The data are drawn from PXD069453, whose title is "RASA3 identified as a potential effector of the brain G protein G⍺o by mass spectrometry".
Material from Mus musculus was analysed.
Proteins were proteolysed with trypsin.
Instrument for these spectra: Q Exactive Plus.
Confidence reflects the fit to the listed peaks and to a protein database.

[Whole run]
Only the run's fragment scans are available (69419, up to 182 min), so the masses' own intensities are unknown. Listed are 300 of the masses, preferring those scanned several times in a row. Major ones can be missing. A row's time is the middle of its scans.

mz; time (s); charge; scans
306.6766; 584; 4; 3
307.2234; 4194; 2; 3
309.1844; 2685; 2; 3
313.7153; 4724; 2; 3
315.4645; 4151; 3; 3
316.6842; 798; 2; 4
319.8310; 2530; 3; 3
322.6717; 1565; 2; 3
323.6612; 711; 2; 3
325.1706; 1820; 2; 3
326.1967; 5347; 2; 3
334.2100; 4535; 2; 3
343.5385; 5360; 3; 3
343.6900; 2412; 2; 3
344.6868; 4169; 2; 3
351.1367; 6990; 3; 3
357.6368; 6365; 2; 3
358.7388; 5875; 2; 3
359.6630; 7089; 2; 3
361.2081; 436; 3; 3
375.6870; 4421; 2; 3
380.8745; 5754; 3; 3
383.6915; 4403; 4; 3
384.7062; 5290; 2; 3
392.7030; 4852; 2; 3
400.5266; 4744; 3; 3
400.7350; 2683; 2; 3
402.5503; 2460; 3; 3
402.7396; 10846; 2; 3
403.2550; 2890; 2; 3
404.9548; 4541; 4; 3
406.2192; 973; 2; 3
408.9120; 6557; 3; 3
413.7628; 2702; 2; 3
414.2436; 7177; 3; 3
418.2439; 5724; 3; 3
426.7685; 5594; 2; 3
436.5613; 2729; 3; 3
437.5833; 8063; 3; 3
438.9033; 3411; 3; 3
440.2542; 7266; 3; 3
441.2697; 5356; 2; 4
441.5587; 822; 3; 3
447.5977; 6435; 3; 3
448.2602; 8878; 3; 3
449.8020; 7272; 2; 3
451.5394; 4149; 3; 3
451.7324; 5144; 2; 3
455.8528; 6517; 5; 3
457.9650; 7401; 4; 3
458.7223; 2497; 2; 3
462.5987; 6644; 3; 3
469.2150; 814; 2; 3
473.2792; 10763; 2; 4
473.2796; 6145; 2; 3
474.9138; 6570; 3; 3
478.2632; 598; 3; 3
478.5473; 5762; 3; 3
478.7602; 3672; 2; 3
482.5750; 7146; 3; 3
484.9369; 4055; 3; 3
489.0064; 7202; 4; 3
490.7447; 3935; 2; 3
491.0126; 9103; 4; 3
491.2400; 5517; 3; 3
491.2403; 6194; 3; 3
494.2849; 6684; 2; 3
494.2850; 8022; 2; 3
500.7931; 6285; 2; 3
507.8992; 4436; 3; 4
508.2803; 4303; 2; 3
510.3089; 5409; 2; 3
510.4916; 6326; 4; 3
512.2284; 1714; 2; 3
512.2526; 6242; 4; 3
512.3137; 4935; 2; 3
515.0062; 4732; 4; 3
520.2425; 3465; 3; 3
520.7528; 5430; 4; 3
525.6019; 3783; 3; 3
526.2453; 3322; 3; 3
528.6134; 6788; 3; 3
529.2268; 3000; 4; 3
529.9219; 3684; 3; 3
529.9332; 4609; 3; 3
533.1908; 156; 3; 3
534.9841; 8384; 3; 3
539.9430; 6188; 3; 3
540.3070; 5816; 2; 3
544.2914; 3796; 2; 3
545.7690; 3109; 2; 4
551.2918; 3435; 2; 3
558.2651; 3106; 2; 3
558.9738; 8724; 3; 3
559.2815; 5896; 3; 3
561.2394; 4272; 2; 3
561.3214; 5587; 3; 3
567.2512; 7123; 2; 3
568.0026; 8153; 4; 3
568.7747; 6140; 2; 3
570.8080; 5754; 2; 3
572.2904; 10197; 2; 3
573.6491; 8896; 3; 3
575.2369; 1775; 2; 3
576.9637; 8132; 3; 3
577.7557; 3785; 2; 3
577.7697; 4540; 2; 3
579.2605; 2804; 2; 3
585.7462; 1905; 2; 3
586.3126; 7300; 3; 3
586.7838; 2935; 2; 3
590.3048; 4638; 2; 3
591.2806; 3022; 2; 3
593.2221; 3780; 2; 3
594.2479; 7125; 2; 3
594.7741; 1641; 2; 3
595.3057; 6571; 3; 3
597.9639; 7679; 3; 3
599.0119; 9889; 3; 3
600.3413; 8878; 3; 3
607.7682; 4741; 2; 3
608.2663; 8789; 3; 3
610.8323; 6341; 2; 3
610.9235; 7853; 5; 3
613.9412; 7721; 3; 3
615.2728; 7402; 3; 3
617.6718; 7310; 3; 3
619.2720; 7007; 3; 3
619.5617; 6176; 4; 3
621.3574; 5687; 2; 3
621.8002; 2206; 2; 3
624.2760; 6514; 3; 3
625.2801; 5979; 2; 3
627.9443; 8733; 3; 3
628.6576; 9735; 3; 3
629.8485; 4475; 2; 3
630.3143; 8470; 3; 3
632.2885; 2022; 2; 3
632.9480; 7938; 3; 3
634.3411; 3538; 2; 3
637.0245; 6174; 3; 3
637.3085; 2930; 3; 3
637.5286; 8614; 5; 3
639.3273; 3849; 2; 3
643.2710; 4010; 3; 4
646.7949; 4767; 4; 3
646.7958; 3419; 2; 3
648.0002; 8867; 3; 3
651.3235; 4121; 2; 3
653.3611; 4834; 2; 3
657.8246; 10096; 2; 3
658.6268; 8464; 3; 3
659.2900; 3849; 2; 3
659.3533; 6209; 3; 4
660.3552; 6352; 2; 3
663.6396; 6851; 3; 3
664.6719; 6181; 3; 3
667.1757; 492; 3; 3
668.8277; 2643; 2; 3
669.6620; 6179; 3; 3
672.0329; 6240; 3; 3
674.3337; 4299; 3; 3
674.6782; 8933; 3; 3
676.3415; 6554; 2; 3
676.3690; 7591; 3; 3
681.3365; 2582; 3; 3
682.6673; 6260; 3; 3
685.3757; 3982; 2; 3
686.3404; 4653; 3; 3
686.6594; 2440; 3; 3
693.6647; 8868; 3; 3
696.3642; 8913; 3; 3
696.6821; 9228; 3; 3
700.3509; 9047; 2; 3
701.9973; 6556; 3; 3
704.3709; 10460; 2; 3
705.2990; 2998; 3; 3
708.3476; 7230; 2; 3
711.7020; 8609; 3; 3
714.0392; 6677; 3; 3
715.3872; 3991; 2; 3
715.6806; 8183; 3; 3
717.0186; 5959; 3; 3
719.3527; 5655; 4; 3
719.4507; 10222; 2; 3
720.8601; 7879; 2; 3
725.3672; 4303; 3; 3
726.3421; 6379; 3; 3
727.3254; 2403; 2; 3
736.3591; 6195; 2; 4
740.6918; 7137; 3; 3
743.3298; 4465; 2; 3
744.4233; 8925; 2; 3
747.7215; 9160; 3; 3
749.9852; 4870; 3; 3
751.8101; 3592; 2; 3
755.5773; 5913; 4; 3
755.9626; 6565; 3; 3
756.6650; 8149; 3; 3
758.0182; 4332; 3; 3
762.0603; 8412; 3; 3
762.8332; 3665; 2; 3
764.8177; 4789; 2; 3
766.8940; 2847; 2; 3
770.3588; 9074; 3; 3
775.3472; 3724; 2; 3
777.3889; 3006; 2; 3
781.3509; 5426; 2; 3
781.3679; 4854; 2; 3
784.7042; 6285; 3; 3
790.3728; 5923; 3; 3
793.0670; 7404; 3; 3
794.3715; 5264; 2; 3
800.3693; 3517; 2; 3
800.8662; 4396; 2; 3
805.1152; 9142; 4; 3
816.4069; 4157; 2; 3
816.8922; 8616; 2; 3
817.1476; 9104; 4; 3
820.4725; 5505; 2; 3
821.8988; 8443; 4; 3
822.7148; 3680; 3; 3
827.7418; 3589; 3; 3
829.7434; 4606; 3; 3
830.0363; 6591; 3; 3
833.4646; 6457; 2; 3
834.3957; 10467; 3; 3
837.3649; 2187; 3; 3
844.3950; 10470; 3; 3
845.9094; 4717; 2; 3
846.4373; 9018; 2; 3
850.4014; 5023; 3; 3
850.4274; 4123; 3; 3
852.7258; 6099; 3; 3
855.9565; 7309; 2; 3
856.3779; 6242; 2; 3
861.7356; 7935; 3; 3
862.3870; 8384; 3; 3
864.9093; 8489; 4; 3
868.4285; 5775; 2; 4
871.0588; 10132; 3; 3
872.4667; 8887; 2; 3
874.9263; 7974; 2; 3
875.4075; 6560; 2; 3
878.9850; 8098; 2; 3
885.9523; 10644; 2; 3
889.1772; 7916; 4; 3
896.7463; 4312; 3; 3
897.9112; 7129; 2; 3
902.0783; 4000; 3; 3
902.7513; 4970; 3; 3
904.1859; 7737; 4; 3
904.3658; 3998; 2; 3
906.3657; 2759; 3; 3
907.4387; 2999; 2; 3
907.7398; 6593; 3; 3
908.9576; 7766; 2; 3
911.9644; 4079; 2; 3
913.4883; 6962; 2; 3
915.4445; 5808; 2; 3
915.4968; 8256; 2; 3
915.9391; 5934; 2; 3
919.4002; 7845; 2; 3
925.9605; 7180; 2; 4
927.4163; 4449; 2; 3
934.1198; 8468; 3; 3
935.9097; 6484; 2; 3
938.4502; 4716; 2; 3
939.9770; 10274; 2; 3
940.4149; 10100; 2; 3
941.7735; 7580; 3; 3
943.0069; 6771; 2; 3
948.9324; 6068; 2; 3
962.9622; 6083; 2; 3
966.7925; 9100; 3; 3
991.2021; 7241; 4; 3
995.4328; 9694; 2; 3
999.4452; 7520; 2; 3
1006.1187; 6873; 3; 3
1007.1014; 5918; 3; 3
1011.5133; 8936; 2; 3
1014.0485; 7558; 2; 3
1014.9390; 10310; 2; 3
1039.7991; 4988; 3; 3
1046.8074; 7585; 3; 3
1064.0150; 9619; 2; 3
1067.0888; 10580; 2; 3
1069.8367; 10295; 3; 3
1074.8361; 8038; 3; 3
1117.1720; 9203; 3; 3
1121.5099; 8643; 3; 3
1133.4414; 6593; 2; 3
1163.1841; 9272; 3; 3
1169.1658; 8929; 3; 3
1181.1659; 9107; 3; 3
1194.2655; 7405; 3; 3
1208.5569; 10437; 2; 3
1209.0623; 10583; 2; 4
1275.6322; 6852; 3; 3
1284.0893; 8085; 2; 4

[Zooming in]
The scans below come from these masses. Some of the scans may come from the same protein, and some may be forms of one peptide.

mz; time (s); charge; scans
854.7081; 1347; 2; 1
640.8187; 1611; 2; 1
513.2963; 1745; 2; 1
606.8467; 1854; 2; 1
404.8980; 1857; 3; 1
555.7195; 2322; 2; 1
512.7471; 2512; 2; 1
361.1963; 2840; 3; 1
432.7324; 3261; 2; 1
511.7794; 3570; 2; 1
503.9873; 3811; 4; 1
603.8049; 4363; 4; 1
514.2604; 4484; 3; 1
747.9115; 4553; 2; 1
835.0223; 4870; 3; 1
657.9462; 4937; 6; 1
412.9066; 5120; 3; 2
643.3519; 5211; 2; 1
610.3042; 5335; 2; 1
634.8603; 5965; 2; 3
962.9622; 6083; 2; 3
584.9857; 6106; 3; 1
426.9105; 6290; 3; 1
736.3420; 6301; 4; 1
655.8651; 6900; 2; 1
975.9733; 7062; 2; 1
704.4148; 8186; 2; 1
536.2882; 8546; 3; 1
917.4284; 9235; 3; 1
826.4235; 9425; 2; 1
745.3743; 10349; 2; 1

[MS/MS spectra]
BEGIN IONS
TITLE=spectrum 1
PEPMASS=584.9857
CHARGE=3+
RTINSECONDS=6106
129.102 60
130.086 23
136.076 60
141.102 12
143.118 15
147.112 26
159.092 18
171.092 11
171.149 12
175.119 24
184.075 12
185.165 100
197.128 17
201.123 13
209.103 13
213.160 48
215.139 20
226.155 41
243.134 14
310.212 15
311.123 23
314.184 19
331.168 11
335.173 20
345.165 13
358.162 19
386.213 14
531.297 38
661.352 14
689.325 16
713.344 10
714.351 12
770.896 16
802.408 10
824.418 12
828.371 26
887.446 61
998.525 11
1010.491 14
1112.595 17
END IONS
Leading candidate: LVIEDAPKPC(cam)VPVGMK, 90%
Ion assignments: 147.11 -> y1 +K, 335.17 -> y3 +GM, 531.30 -> y5 +PV, 887.45 -> y8 +PC(cam)V, 1112.60 -> y10 +PK, 714.35 -> y13++ +EDA, 770.90 -> y14++ +I, 213.16 -> b2 +LV, 129.10 -> y1-H2O, 130.09 -> y1-NH3, 185.17 -> a2, 358.16 -> internal IED

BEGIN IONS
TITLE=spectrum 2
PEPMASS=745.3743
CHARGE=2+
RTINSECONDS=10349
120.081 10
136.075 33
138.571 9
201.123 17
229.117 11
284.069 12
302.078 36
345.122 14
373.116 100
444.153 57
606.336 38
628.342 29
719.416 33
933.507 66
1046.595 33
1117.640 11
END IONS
Leading candidate: C(pyrocam)SAAALDVLANVFR, 40%; else other, 60%
Ion assignments: 606.34 -> y5, 719.42 -> y6 +L, 933.51 -> y8 +DV, 1046.60 -> y9 +L, 1117.64 -> y10 +A, 302.08 -> b3 +C(pyrocam)SA, 373.12 -> b4 +A, 444.15 -> b5 +A, 284.07 -> b3-H2O, 345.12 -> a4, 201.12 -> internal LD-CO, 229.12 -> internal LD, 120.08 -> immonium F

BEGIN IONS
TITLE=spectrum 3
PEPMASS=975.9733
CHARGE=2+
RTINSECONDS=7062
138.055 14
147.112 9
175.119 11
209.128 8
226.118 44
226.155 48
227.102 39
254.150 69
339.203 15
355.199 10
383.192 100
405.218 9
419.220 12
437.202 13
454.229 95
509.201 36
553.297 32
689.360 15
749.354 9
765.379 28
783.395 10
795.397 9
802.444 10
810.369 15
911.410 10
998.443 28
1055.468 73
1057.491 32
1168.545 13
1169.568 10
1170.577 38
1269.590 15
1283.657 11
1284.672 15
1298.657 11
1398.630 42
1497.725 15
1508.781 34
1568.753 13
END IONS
Leading candidate: (+26)-NLEAVETLGSTSTIC(cam)SDK, 85%; else other, 15%
Ion assignments: 147.11 -> y1 +K, 509.20 -> y4 +C(cam)SD, 810.37 -> y7 +STI, 911.41 -> y8 +T, 998.44 -> y9 +S, 1055.47 -> y10 +G, 1168.55 -> y11 +L, 1269.59 -> y12 +T, 1398.63 -> y13 +E, 1497.73 -> y14 +V, 749.35 -> y14++, 1568.75 -> y15 +A, 254.15 -> b2 +(+26)-NL, 383.19 -> b3 +E, 454.23 -> b4 +A, 553.30 -> b5 +V, 783.40 -> b7 +ET, 437.20 -> b4-NH3, 765.38 -> b7-H2O, 226.16 -> a2, 355.20 -> a3

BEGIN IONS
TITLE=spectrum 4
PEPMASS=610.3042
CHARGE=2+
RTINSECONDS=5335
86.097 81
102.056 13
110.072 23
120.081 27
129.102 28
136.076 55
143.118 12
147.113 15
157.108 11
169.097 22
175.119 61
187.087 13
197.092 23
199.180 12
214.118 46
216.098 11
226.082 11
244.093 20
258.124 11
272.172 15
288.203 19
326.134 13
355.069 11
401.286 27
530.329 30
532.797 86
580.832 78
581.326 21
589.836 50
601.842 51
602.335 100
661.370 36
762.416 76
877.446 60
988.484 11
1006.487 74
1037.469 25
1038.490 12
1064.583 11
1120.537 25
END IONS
Leading candidate: VNEDTMELIR, 99%
Ion assignments: 175.12 -> y1 +R, 288.20 -> y2 +I, 401.29 -> y3 +L, 530.33 -> y4 +E, 661.37 -> y5 +M, 762.42 -> y6 +T, 877.45 -> y7 +D, 1006.49 -> y8 +E, 1120.54 -> y9 +N, 214.12 -> b2 +VN, 157.11 -> y1-H2O, 988.48 -> y8-H2O, 197.09 -> b2-NH3, 326.13 -> b3-NH3, 216.10 -> internal NE-CO, 226.08 -> internal NE-H2O, 244.09 -> internal NE, 86.10 -> immonium L/I, 102.06 -> immonium E

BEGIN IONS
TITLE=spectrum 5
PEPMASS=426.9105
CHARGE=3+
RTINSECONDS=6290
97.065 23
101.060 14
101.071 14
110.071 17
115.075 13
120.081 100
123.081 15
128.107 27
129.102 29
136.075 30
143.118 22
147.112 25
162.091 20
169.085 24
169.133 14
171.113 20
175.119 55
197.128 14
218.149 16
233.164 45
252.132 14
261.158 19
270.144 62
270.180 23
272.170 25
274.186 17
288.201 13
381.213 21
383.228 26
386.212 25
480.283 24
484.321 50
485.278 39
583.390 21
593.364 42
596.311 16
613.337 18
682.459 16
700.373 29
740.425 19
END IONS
Leading candidate: (ac)-LNIPVSQVNPR, 85%; else other, 15%
Ion assignments: 175.12 -> y1 +R, 272.17 -> y2 +P, 386.21 -> y3 +N, 485.28 -> y4 +V, 613.34 -> y5 +Q, 700.37 -> y6 +S, 270.14 -> b2 +(ac)-LN, 383.23 -> b3 +I, 480.28 -> b4 +P, 596.31 -> y5-NH3, 252.13 -> b2-H2O, 128.11 -> a1, 101.07 -> immonium Q

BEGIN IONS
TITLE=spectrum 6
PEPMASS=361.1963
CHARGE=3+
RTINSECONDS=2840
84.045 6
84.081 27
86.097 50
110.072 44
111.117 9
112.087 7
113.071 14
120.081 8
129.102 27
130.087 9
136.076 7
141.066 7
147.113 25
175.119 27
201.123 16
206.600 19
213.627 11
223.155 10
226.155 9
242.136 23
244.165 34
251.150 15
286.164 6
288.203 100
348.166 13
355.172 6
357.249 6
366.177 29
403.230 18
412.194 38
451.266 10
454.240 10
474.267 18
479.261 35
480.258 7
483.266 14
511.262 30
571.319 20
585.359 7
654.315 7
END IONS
Leading candidate: (+26)-GGDRVPADLR, 65%; else (+26)-GGDRVPADIR, 20%; else other, 15%
The sequence fits with Ile and with Leu.
Ion assignments (best match): 175.12 -> y1 +R, 288.20 -> y2 +L, 403.23 -> y3 +D, 474.27 -> y4 +A, 571.32 -> y5 +P, 286.16 -> y5++, 84.05 -> b1 +(+26)-G, 141.07 -> b2 +G, 412.19 -> b4 +DR, 206.60 -> b4++, 511.26 -> b5 +V, 113.07 -> a2, 483.27 -> a5, 86.10 -> immonium L/I, 112.09 -> immonium R-NH3

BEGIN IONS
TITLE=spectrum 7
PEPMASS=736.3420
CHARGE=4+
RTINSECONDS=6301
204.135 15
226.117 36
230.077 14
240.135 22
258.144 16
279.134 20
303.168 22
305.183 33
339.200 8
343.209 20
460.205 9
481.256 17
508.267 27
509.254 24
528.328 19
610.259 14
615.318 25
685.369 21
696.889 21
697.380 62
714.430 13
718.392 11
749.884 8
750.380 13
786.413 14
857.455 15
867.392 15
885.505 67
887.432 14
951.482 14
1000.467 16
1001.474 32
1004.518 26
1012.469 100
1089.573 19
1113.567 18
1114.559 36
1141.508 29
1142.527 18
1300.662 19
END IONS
Leading candidate: NDMFYNHYPYVPETEQEASVGKPAR, 60%; else other, 40%
Ion assignments: 343.21 -> y3 +PAR, 528.33 -> y5 +GK, 714.43 -> y7 +SV, 749.88 -> y14++, 230.08 -> b2 +ND, 867.39 -> b22+++, 750.38 -> y14++ M+1

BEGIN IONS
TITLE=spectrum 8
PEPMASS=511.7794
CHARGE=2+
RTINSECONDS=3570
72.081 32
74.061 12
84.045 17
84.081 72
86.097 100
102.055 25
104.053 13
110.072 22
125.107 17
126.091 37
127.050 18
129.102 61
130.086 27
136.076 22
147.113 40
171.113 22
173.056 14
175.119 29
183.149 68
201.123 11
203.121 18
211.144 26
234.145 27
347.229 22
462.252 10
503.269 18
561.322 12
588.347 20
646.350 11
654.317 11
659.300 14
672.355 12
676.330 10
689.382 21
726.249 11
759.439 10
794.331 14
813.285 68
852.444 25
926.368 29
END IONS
Leading candidate: (ac)-KYQVDLSK, 90%
Ion assignments: 147.11 -> y1 +K, 234.15 -> y2 +S, 347.23 -> y3 +L, 462.25 -> y4 +D, 561.32 -> y5 +V, 689.38 -> y6 +Q, 852.44 -> y7 +Y, 171.11 -> b1 +(ac)-K, 676.33 -> b5, 129.10 -> y1-H2O, 130.09 -> y1-NH3, 672.36 -> y6-NH3, 659.30 -> b5-NH3, 503.27 -> precursor-NH3++, 72.08 -> immonium V, 84.05 -> immonium Q-NH3, 84.08 -> immonium K-NH3, 86.10 -> immonium L/I, 136.08 -> immonium Y

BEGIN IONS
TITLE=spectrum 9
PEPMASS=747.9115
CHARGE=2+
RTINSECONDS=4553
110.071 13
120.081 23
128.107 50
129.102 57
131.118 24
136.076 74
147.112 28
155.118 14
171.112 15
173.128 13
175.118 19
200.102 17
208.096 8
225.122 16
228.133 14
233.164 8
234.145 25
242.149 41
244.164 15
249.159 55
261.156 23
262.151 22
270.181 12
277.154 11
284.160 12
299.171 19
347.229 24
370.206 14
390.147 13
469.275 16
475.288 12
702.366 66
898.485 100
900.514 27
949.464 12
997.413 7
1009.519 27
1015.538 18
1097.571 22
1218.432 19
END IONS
Leading candidate: VGLQAQPVPEETVK, 95%
Ion assignments: 147.11 -> y1 +K, 347.23 -> y3 +TV, 702.37 -> y6 +PEE, 898.49 -> y8 +PV, 1097.57 -> y10 +AQ, 270.18 -> b3 +VGL, 469.28 -> b5 +QA, 1009.52 -> y9-NH3, 129.10 -> a2, 299.17 -> internal GLQ, 370.21 -> internal GLQA

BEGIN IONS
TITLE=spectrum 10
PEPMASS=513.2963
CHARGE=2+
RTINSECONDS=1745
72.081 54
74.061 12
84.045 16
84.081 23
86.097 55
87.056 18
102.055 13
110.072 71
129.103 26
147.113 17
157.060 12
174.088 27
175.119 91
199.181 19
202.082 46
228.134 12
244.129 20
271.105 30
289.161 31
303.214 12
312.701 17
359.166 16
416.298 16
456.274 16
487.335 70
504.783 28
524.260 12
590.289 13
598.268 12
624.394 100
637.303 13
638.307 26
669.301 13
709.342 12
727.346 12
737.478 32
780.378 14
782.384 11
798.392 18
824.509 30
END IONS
Leading candidate: NSSLHALKR, 99%
Ion assignments: 175.12 -> y1 +R, 303.21 -> y2 +K, 416.30 -> y3 +L, 487.34 -> y4 +A, 624.39 -> y5 +H, 312.70 -> y5++, 737.48 -> y6 +L, 824.51 -> y7 +S, 456.27 -> y8++ +S, 202.08 -> b2 +NS, 271.11 -> b3-H2O, 87.06 -> a1, 174.09 -> a2, 504.78 -> precursor-NH3++, 84.08 -> immonium K-NH3, 86.10 -> immonium L/I, 110.07 -> immonium H

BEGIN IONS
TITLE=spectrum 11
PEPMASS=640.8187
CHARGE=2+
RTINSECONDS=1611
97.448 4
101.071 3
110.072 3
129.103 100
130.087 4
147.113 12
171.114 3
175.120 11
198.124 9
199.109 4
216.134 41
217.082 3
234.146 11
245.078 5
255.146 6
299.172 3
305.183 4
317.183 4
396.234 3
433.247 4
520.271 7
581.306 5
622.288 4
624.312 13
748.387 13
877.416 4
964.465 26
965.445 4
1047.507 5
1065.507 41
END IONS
Leading candidate: SKTSEDISQASK, 99%
Ion assignments: 147.11 -> y1 +K, 234.15 -> y2 +S, 305.18 -> y3 +A, 433.25 -> y4 +Q, 520.27 -> y5 +S, 748.39 -> y7 +DI, 877.42 -> y8 +E, 964.47 -> y9 +S, 1065.51 -> y10 +T, 216.13 -> b2 +SK, 317.18 -> b3 +T, 1047.51 -> b10, 129.10 -> y1-H2O, 130.09 -> y1-NH3, 198.12 -> b2-H2O, 199.11 -> b2-NH3, 299.17 -> b3-H2O, 217.08 -> internal SE, 245.08 -> internal ED, 101.07 -> immonium Q

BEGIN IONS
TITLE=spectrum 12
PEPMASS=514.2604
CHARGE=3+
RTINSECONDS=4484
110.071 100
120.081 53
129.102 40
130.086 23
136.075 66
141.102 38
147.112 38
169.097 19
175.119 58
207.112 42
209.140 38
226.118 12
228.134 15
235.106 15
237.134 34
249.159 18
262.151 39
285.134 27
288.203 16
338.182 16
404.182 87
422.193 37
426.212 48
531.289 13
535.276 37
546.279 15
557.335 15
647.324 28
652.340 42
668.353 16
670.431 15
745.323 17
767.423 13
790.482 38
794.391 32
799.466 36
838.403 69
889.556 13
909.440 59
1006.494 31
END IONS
Leading candidate: HFHIPAGESNIYR, 99%
Ion assignments: 175.12 -> y1 +R, 338.18 -> y2 +Y, 652.34 -> y5 +SNI, 838.40 -> y7 +GE, 909.44 -> y8 +A, 1006.49 -> y9 +P, 285.13 -> b2 +HF, 422.19 -> b3 +H, 535.28 -> b4 +I, 404.18 -> b3-H2O, 141.10 -> internal PA-CO, 169.10 -> internal PA, 226.12 -> internal PAG, 228.13 -> internal NI, 110.07 -> immonium H, 120.08 -> immonium F, 136.08 -> immonium Y

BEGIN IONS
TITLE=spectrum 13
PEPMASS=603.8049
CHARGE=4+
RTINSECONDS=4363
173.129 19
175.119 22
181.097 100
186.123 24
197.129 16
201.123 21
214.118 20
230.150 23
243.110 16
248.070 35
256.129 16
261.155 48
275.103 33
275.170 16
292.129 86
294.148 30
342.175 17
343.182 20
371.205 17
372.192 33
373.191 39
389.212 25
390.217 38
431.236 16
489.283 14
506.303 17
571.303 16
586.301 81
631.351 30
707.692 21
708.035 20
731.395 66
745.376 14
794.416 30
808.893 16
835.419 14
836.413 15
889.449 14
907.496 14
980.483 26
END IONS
Leading candidate: YQLSIHEREDSPQSHVLVM(ox)K, 90%
Ion assignments: 294.15 -> y2 +M(ox)K, 506.30 -> y4 +LV, 571.30 -> y10++, 707.69 -> y18+++, 292.13 -> b2 +YQ, 343.18 -> b8+++, 230.15 -> y2-CH4SO, 275.10 -> b2-NH3

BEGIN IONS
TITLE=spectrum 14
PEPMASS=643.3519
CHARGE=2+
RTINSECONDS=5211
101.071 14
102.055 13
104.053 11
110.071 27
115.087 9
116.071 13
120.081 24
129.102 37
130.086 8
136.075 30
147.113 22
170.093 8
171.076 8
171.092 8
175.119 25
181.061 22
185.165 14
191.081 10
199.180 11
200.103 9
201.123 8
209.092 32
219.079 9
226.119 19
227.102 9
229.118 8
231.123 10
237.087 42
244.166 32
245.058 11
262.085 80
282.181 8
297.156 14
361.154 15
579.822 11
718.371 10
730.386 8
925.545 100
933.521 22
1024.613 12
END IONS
Leading candidate: NM(ox)VPQ(deam)QALVIR, 20%; else NM(ox)VPQQ(deam)ALVIR, 15%; else other, 65%
Same sequence; the site is what is uncertain.
Ion assignments (best match): 175.12 -> y1 +R, 925.55 -> y8, 1024.61 -> y9 +V, 262.09 -> b2 +NM(ox), 361.15 -> b3 +V, 245.06 -> b2-NH3, 297.16 -> b3-CH4SO, 101.07 -> immonium Q, 104.05 -> immonium M

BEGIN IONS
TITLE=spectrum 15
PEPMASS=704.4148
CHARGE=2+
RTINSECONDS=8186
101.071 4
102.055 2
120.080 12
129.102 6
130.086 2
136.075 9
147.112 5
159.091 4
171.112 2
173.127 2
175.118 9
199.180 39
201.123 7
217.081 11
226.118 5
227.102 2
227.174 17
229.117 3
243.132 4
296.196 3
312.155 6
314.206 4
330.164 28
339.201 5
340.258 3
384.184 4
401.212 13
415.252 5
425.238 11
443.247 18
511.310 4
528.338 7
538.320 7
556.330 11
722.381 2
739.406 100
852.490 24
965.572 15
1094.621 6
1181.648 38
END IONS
Leading candidate: LISELLPQIPER, 99%
Ion assignments: 175.12 -> y1 +R, 401.21 -> y3 +PE, 739.41 -> y6 +PQI, 852.49 -> y7 +L, 965.57 -> y8 +L, 1094.62 -> y9 +E, 1181.65 -> y10 +S, 227.17 -> b2 +LI, 314.21 -> b3 +S, 443.25 -> b4 +E, 556.33 -> b5 +L, 384.18 -> y3-NH3, 722.38 -> y6-NH3, 296.20 -> b3-H2O, 425.24 -> b4-H2O, 538.32 -> b5-H2O, 199.18 -> a2, 415.25 -> a4, 528.34 -> a5, 173.13 -> internal IS-CO, 201.12 -> internal IS, 217.08 -> internal SE, 226.12 -> internal PQ, 227.10 -> internal PE, 243.13 -> internal EL, 312.16 -> internal ISE-H2O, 330.16 -> internal ISE, 339.20 -> internal LPQ, 101.07 -> immonium Q, 102.06 -> immonium E

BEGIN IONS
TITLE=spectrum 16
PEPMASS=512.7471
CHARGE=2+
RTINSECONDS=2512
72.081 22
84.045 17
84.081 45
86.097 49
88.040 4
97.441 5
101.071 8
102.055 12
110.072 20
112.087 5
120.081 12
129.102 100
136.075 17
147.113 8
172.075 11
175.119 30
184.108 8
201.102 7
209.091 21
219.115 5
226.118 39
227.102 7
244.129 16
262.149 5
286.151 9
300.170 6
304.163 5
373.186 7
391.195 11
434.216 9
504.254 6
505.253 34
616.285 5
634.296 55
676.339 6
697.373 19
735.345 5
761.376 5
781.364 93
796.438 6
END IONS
Leading candidate: DKFEAMQR, 99%
Ion assignments: 175.12 -> y1 +R, 434.22 -> y3 +MQ, 505.25 -> y4 +A, 634.30 -> y5 +E, 781.36 -> y6 +F, 244.13 -> b2 +DK, 391.20 -> b3 +F, 286.15 -> y2-NH3, 616.29 -> y5-H2O, 226.12 -> b2-H2O, 227.10 -> b2-NH3, 373.19 -> b3-H2O, 88.04 -> a1, 84.05 -> immonium E-H2O, 84.08 -> immonium K-NH3, 101.07 -> immonium Q, 102.06 -> immonium E, 112.09 -> immonium R-NH3, 120.08 -> immonium F

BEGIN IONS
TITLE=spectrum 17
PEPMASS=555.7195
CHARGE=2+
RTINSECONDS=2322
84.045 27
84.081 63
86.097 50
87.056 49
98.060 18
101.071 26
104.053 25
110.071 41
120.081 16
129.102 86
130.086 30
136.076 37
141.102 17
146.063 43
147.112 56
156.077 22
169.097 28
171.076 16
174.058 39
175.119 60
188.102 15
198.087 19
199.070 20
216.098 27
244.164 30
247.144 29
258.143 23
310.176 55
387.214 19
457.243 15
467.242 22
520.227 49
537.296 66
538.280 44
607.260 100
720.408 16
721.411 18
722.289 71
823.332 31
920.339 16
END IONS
Leading candidate: (ac)-MNTDSGGC(cam)AR, 99%
Ion assignments: 175.12 -> y1 +R, 520.23 -> y5, 607.26 -> y6 +S, 722.29 -> y7 +D, 823.33 -> y8 +T, 174.06 -> b1 +(ac)-M, 146.06 -> a1, 87.06 -> immonium N, 104.05 -> immonium M

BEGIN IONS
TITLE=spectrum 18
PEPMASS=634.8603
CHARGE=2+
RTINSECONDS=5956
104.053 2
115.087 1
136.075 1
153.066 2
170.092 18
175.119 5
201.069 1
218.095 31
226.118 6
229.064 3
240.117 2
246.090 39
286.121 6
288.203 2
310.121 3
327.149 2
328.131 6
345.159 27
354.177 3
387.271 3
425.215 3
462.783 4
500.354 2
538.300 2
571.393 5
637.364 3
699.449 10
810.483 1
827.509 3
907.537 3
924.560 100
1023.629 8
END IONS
Leading candidate: NMVPQQALVIR, 99%
Ion assignments: 175.12 -> y1 +R, 288.20 -> y2 +I, 387.27 -> y3 +V, 500.35 -> y4 +L, 571.39 -> y5 +A, 699.45 -> y6 +Q, 827.51 -> y7 +Q, 924.56 -> y8 +P, 462.78 -> y8++, 1023.63 -> y9 +V, 246.09 -> b2 +NM, 345.16 -> b3 +V, 810.48 -> y7-NH3, 907.54 -> y8-NH3, 229.06 -> b2-NH3, 327.15 -> b3-H2O, 328.13 -> b3-NH3, 218.10 -> a2, 226.12 -> internal PQ, 354.18 -> internal PQQ, 425.22 -> internal PQQA, 538.30 -> internal PQQAL, 637.36 -> internal PQQALV, 104.05 -> immonium M

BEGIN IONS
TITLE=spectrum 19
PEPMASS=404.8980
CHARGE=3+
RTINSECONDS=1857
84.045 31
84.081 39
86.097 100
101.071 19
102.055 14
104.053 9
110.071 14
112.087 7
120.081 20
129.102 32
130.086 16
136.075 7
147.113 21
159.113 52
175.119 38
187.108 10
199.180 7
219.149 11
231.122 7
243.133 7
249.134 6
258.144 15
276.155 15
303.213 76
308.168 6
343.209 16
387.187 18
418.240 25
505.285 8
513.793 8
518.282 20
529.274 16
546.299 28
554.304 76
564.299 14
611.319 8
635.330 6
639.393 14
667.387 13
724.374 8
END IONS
Leading candidate: SVRPNLQDKR, 99%
Ion assignments: 175.12 -> y1 +R, 303.21 -> y2 +K, 418.24 -> y3 +D, 546.30 -> y4 +Q, 513.79 -> y8++, 187.11 -> b2 +SV, 343.21 -> b3 +R, 554.30 -> b5 +PN, 667.39 -> b6 +L, 529.27 -> y4-NH3, 505.29 -> y8-NH3++, 159.11 -> a2, 639.39 -> a6, 84.05 -> immonium Q-NH3, 84.08 -> immonium K-NH3, 86.10 -> immonium L/I, 101.07 -> immonium Q, 112.09 -> immonium R-NH3

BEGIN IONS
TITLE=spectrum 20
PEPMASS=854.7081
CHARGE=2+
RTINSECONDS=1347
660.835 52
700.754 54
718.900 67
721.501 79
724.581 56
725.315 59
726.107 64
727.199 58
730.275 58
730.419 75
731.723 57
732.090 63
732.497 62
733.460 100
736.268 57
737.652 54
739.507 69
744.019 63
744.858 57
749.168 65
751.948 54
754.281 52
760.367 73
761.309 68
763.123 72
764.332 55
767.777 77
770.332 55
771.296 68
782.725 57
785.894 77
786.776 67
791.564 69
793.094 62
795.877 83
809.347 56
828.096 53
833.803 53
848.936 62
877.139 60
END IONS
Leading candidate: none found

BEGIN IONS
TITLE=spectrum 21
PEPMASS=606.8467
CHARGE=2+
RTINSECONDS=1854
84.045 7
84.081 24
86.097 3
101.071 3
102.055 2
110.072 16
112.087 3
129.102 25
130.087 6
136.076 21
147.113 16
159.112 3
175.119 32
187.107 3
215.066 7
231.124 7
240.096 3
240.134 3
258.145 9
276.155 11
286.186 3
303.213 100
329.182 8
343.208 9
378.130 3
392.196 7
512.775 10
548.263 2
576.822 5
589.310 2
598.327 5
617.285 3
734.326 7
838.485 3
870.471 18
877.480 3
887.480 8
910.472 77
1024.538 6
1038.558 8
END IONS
Same neutral mass as scan 19, in a different charge state and at about the same time. The peaks in common include scan 19's b2, b3, y1 and y2.
Leading candidate: SVRPNLQDKR, 80%; else other, 20%
Ion assignments: 175.12 -> y1 +R, 303.21 -> y2 +K, 870.47 -> y7, 187.11 -> b2 +SV, 343.21 -> b3 +R, 910.47 -> b8, 1038.56 -> b9 +K, 286.19 -> y2-NH3, 159.11 -> a2, 598.33 -> precursor-NH3++, 84.05 -> immonium Q-NH3, 84.08 -> immonium K-NH3, 86.10 -> immonium L/I, 101.07 -> immonium Q, 112.09 -> immonium R-NH3

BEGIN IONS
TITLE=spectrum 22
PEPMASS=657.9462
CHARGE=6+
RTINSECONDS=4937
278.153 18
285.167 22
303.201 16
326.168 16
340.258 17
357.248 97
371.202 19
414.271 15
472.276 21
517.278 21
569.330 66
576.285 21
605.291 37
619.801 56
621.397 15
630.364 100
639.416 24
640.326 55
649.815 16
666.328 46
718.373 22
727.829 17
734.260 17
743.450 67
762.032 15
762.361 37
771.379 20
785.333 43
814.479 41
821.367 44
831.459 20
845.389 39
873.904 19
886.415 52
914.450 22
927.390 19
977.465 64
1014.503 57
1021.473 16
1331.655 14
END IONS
Leading candidate: FSC(cam)M(ox)FFGAVSC(cam)EQQEYAGHPLDSLAVASDSEEDVSG, 35%; else other, 65%
Ion assignments: none

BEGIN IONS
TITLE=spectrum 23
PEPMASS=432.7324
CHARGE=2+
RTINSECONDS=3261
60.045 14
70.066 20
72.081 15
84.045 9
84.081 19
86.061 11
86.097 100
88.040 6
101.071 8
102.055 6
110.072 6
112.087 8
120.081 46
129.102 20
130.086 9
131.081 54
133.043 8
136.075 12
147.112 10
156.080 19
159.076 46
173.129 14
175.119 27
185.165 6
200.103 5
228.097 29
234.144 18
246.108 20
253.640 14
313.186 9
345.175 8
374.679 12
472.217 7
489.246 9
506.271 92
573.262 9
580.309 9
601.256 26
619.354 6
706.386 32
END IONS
Leading candidate: SASLPAYR, 99%
Ion assignments: 175.12 -> y1 +R, 506.27 -> y4 +PAY, 253.64 -> y4++, 619.35 -> y5 +L, 706.39 -> y6 +S, 159.08 -> b2 +SA, 246.11 -> b3 +S, 489.25 -> y4-NH3, 228.10 -> b3-H2O, 60.05 -> a1, 131.08 -> a2, 70.07 -> immonium P, 86.10 -> immonium L/I, 112.09 -> immonium R-NH3, 136.08 -> immonium Y

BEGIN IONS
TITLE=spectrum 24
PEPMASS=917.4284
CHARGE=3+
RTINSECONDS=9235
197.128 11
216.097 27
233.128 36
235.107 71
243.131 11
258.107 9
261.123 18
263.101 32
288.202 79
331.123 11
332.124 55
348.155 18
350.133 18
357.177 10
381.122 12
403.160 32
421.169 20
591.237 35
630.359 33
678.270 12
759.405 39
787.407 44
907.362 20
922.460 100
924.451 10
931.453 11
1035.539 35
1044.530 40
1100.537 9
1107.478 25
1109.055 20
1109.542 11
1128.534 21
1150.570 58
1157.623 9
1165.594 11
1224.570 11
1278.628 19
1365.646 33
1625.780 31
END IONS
Leading candidate: C(cam)GYGESLGTLSPYSQDIYENLDLR, 90%
Ion assignments: 288.20 -> y2 +LR, 630.36 -> y5 +NLD, 759.41 -> y6 +E, 922.46 -> y7 +Y, 1035.54 -> y8 +I, 1150.57 -> y9 +D, 1278.63 -> y10 +Q, 1625.78 -> y13 +PYS, 381.12 -> b3 +C(cam)GY, 907.36 -> b9-H2O, 1107.48 -> b11-H2O, 216.10 -> internal SQ, 233.13 -> internal PY-CO, 261.12 -> internal PY, 331.12 -> internal SQD, 332.12 -> internal YGE-H2O, 348.16 -> internal SPY, 350.13 -> internal YGE, 357.18 -> internal QDI, 591.24 -> internal PYSQD

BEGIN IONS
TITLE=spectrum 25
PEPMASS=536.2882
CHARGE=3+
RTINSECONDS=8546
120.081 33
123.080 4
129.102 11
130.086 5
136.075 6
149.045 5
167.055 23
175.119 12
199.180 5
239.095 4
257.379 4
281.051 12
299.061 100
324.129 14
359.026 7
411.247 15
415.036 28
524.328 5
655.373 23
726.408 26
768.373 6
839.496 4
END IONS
Leading candidate: EGHLPSFLAMIHVR, 99%
Ion assignments: 175.12 -> y1 +R, 411.25 -> y3 +HV, 524.33 -> y4 +I, 655.37 -> y5 +M, 726.41 -> y6 +A, 839.50 -> y7 +L, 324.13 -> b3 +EGH, 768.37 -> b7, 120.08 -> immonium F

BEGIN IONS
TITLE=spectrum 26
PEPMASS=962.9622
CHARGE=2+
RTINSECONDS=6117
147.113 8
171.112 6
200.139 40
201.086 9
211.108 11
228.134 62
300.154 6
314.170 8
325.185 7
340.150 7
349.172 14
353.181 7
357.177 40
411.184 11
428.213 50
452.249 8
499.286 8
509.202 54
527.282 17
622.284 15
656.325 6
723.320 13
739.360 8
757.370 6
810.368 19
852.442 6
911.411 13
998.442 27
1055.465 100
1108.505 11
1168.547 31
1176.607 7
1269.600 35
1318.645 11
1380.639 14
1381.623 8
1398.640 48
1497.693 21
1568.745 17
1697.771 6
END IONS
Compared with scan 3, the neutral mass is about 26.02 Da lighter. Recurring here: that scan's y8, y9, y10, y11, y12, y13, y14 and y15. Shifted by that mass: scan 3's b2 to 228.13, b3 to 357.18, b4 to 428.21, b5 to 527.28, b7 to 757.37.
Leading candidate: NLEAVETLGSTSTIC(cam)SDK, 99%
Ion assignments: 147.11 -> y1 +K, 349.17 -> y3 +SD, 509.20 -> y4 +C(cam), 622.28 -> y5 +I, 810.37 -> y7 +ST, 911.41 -> y8 +T, 998.44 -> y9 +S, 1055.47 -> y10 +G, 1168.55 -> y11 +L, 1269.60 -> y12 +T, 1398.64 -> y13 +E, 1497.69 -> y14 +V, 1568.75 -> y15 +A, 1697.77 -> y16 +E, 228.13 -> b2 +NL, 357.18 -> b3 +E, 428.21 -> b4 +A, 527.28 -> b5 +V, 656.33 -> b6 +E, 757.37 -> b7 +T, 1380.64 -> y13-H2O, 1381.62 -> y13-NH3, 211.11 -> b2-NH3, 340.15 -> b3-NH3, 411.18 -> b4-NH3, 739.36 -> b7-H2O, 852.44 -> b8-H2O, 200.14 -> a2, 499.29 -> a5, 171.11 -> internal AV, 201.09 -> internal EA, 300.15 -> internal EAV, 314.17 -> internal LEA

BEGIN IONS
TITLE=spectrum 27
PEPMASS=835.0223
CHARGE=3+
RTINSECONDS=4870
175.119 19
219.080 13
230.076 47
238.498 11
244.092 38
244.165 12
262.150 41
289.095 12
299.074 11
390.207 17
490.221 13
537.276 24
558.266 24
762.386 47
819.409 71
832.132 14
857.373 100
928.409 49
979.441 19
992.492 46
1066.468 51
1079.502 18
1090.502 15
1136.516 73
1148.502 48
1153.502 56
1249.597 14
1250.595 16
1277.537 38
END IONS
Leading candidate: no confident match

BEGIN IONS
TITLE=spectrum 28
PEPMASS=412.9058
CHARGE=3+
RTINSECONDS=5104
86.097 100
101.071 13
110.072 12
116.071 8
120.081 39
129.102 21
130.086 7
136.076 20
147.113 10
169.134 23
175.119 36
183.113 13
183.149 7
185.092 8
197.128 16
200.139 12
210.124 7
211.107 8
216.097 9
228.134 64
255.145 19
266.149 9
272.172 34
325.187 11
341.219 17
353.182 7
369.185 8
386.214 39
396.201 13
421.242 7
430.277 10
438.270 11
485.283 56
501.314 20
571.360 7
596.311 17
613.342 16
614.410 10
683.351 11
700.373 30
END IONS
Relative to scan 5, this peptide measures about 42.01 Da lighter. Recurring here: that scan's y1, y2, y3, y4, y5 and y6. Shifted by that mass: scan 5's b2 to 228.13, b3 to 341.22, b4 to 438.27.
Leading candidate: LNIPVSQVNPR, 99%
Ion assignments: 175.12 -> y1 +R, 272.17 -> y2 +P, 386.21 -> y3 +N, 485.28 -> y4 +V, 613.34 -> y5 +Q, 700.37 -> y6 +S, 228.13 -> b2 +LN, 341.22 -> b3 +I, 438.27 -> b4 +P, 255.15 -> y2-NH3, 369.19 -> y3-NH3, 596.31 -> y5-NH3, 683.35 -> y6-NH3, 210.12 -> b2-H2O, 211.11 -> b2-NH3, 421.24 -> b4-NH3, 200.14 -> a2, 169.13 -> internal PV-CO, 197.13 -> internal PV, 216.10 -> internal SQ, 325.19 -> internal NIP, 86.10 -> immonium L/I, 101.07 -> immonium Q

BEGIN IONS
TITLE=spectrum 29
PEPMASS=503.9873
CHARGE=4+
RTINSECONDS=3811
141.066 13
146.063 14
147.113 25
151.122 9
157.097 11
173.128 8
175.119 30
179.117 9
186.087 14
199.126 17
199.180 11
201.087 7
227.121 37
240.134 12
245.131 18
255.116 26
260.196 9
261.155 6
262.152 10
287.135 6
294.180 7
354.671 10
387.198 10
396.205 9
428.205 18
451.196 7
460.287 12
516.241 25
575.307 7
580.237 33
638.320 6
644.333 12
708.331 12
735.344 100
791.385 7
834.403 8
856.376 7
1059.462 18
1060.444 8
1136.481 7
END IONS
Leading candidate: VGGAEGTKLDDDFKEM(ox)ER, 90%
Ion assignments: 175.12 -> y1 +R, 451.20 -> y3 +M(ox)E, 580.24 -> y4 +E, 708.33 -> y5 +K, 354.67 -> y5++, 428.21 -> y6++ +F, 157.10 -> b2 +VG, 287.14 -> y2-NH3, 387.20 -> y3-CH4SO, 516.24 -> y4-CH4SO, 644.33 -> y5-CH4SO, 396.21 -> y6-CH4SO++, 1136.48 -> y9-CH4SO, 856.38 -> y14-NH3++, 186.09 -> internal GGA

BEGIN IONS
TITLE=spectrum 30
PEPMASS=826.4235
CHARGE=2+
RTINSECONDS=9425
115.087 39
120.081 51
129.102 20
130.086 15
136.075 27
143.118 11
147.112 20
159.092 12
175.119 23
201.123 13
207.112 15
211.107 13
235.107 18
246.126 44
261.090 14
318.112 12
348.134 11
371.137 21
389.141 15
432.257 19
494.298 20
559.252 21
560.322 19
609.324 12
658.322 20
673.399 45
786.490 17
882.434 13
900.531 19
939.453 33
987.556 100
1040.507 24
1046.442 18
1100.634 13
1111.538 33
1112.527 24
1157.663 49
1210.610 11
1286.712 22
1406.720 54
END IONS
Leading candidate: FSMEGISNILQSGIR, 99%
Ion assignments: 175.12 -> y1 +R, 432.26 -> y4 +SGI, 560.32 -> y5 +Q, 673.40 -> y6 +L, 786.49 -> y7 +I, 900.53 -> y8 +N, 987.56 -> y9 +S, 1100.63 -> y10 +I, 1157.66 -> y11 +G, 1286.71 -> y12 +E, 235.11 -> b2 +FS, 348.13 -> b3-H2O, 207.11 -> a2, 201.12 -> internal IS, 261.09 -> internal ME, 318.11 -> internal MEG, 120.08 -> immonium F

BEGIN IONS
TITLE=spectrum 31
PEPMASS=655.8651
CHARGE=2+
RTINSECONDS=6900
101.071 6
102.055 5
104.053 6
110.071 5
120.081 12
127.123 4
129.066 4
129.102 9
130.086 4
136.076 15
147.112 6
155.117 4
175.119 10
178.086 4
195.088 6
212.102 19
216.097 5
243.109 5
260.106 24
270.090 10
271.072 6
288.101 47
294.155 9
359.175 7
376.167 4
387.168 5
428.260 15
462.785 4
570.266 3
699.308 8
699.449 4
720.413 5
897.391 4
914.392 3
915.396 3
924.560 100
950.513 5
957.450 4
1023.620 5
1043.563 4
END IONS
Leading candidate: (ac)-NMVPQQALVIR, 25%; else other, 75%
Ion assignments: 175.12 -> y1 +R, 699.45 -> y6, 924.56 -> y8 +PQ, 462.79 -> y8++, 1023.62 -> y9 +V, 288.10 -> b2 +(ac)-NM, 387.17 -> b3 +V, 270.09 -> b2-H2O, 271.07 -> b2-NH3, 129.07 -> a1, 260.11 -> a2, 359.18 -> a3, 101.07 -> immonium Q, 104.05 -> immonium M

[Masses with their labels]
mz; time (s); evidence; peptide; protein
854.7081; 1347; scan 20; unknown; -
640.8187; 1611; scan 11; SKTSEDISQASK; Ablim3
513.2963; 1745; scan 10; NSSLHALKR; Sorbs2
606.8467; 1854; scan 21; SVRPNLQDKR (uncertain); Sorbs2, if the peptide is right
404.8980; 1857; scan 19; SVRPNLQDKR; Sorbs2
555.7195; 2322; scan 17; (ac)-MNTDSGGC(cam)AR; Sorbs2
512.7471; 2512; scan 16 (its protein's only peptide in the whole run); DKFEAMQR; Nexn (rests on one peptide)
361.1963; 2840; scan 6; (+26)-GGDRVPADLR (I or L uncertain); Atp1a2 (or a close relative)
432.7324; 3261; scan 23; SASLPAYR; Ablim3
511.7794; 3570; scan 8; (ac)-KYQVDLSK; Atp1a2
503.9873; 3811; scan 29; VGGAEGTKLDDDFKEM(ox)ER; Sh3gl2
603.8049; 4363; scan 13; YQLSIHEREDSPQSHVLVM(ox)K; Atp1a2
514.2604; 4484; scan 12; HFHIPAGESNIYR; Ablim3
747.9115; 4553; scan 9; VGLQAQPVPEETVK; Ank3
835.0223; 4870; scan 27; unknown; -
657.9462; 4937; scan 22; FSC(cam)M(ox)FFGAVSC(cam)EQQEYAGHPLDSLAVASDSEEDVSG (only a guess); -
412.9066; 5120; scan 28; LNIPVSQVNPR; Atp1a2 (or a close relative)
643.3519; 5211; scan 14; NM(ox)VPQ(deam)QALVIR (only a guess); Atp1a2 (or a close relative), if the peptide is right
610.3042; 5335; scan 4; VNEDTMELIR; Slc27a4
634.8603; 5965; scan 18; NMVPQQALVIR; Atp1a2 (or a close relative)
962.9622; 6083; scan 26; NLEAVETLGSTSTIC(cam)SDK; Atp1a2 (or a close relative)
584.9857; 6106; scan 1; LVIEDAPKPC(cam)VPVGMK; Ank3
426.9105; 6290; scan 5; (ac)-LNIPVSQVNPR; Atp1a2 (or a close relative)
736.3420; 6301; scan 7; NDMFYNHYPYVPETEQEASVGKPAR (uncertain); Wdfy3, if the peptide is right
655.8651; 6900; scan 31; (ac)-NMVPQQALVIR (only a guess); Atp1a2 (or a close relative), if the peptide is right
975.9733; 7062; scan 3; (+26)-NLEAVETLGSTSTIC(cam)SDK; Atp1a2 (or a close relative)
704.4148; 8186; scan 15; LISELLPQIPER; Sorbs2
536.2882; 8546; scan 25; EGHLPSFLAMIHVR; Slc7a10
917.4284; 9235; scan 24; C(cam)GYGESLGTLSPYSQDIYENLDLR; Ablim3
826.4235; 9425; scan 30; FSMEGISNILQSGIR; Fez1
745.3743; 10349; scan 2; C(pyrocam)SAAALDVLANVFR (only a guess); Tnpo2, if the peptide is right

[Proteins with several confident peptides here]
- Scans 1 and 9: 2 peptides of Ankyrin-3 (Ank3, G5E8K5). These scans cover residues 1178-1191 and 1898-1913 of its 1961 residues.
- Scans 3, 5, 6, 8, 13, 18, 26 and 28: 6 peptides of Sodium/potassium-transporting ATPase subunit alpha-2 (Atp1a2, Q6PIE5). These scans cover residues 52-59, 161-171, 193-202, 358-375, 486-505 and 645-655 of its 1020 residues. 4 of the peptides could also come from a close relative. Scans 14 and 31 may belong here too.
- Scans 10, 15, 17 and 19: 4 peptides of Sorbin and SH3 domain-containing protein 2 (Sorbs2, Q3UTJ2). These scans cover residues 1-10, 72-81 and 839-859 of its 1180 residues. Scan 21 may belong here too.
- Scans 11, 12, 23 and 24: 4 peptides of Actin-binding LIM protein 3 (Ablim3, Q69ZX8). These scans cover residues 344-367, 429-441, 458-469 and 582-589 of its 682 residues.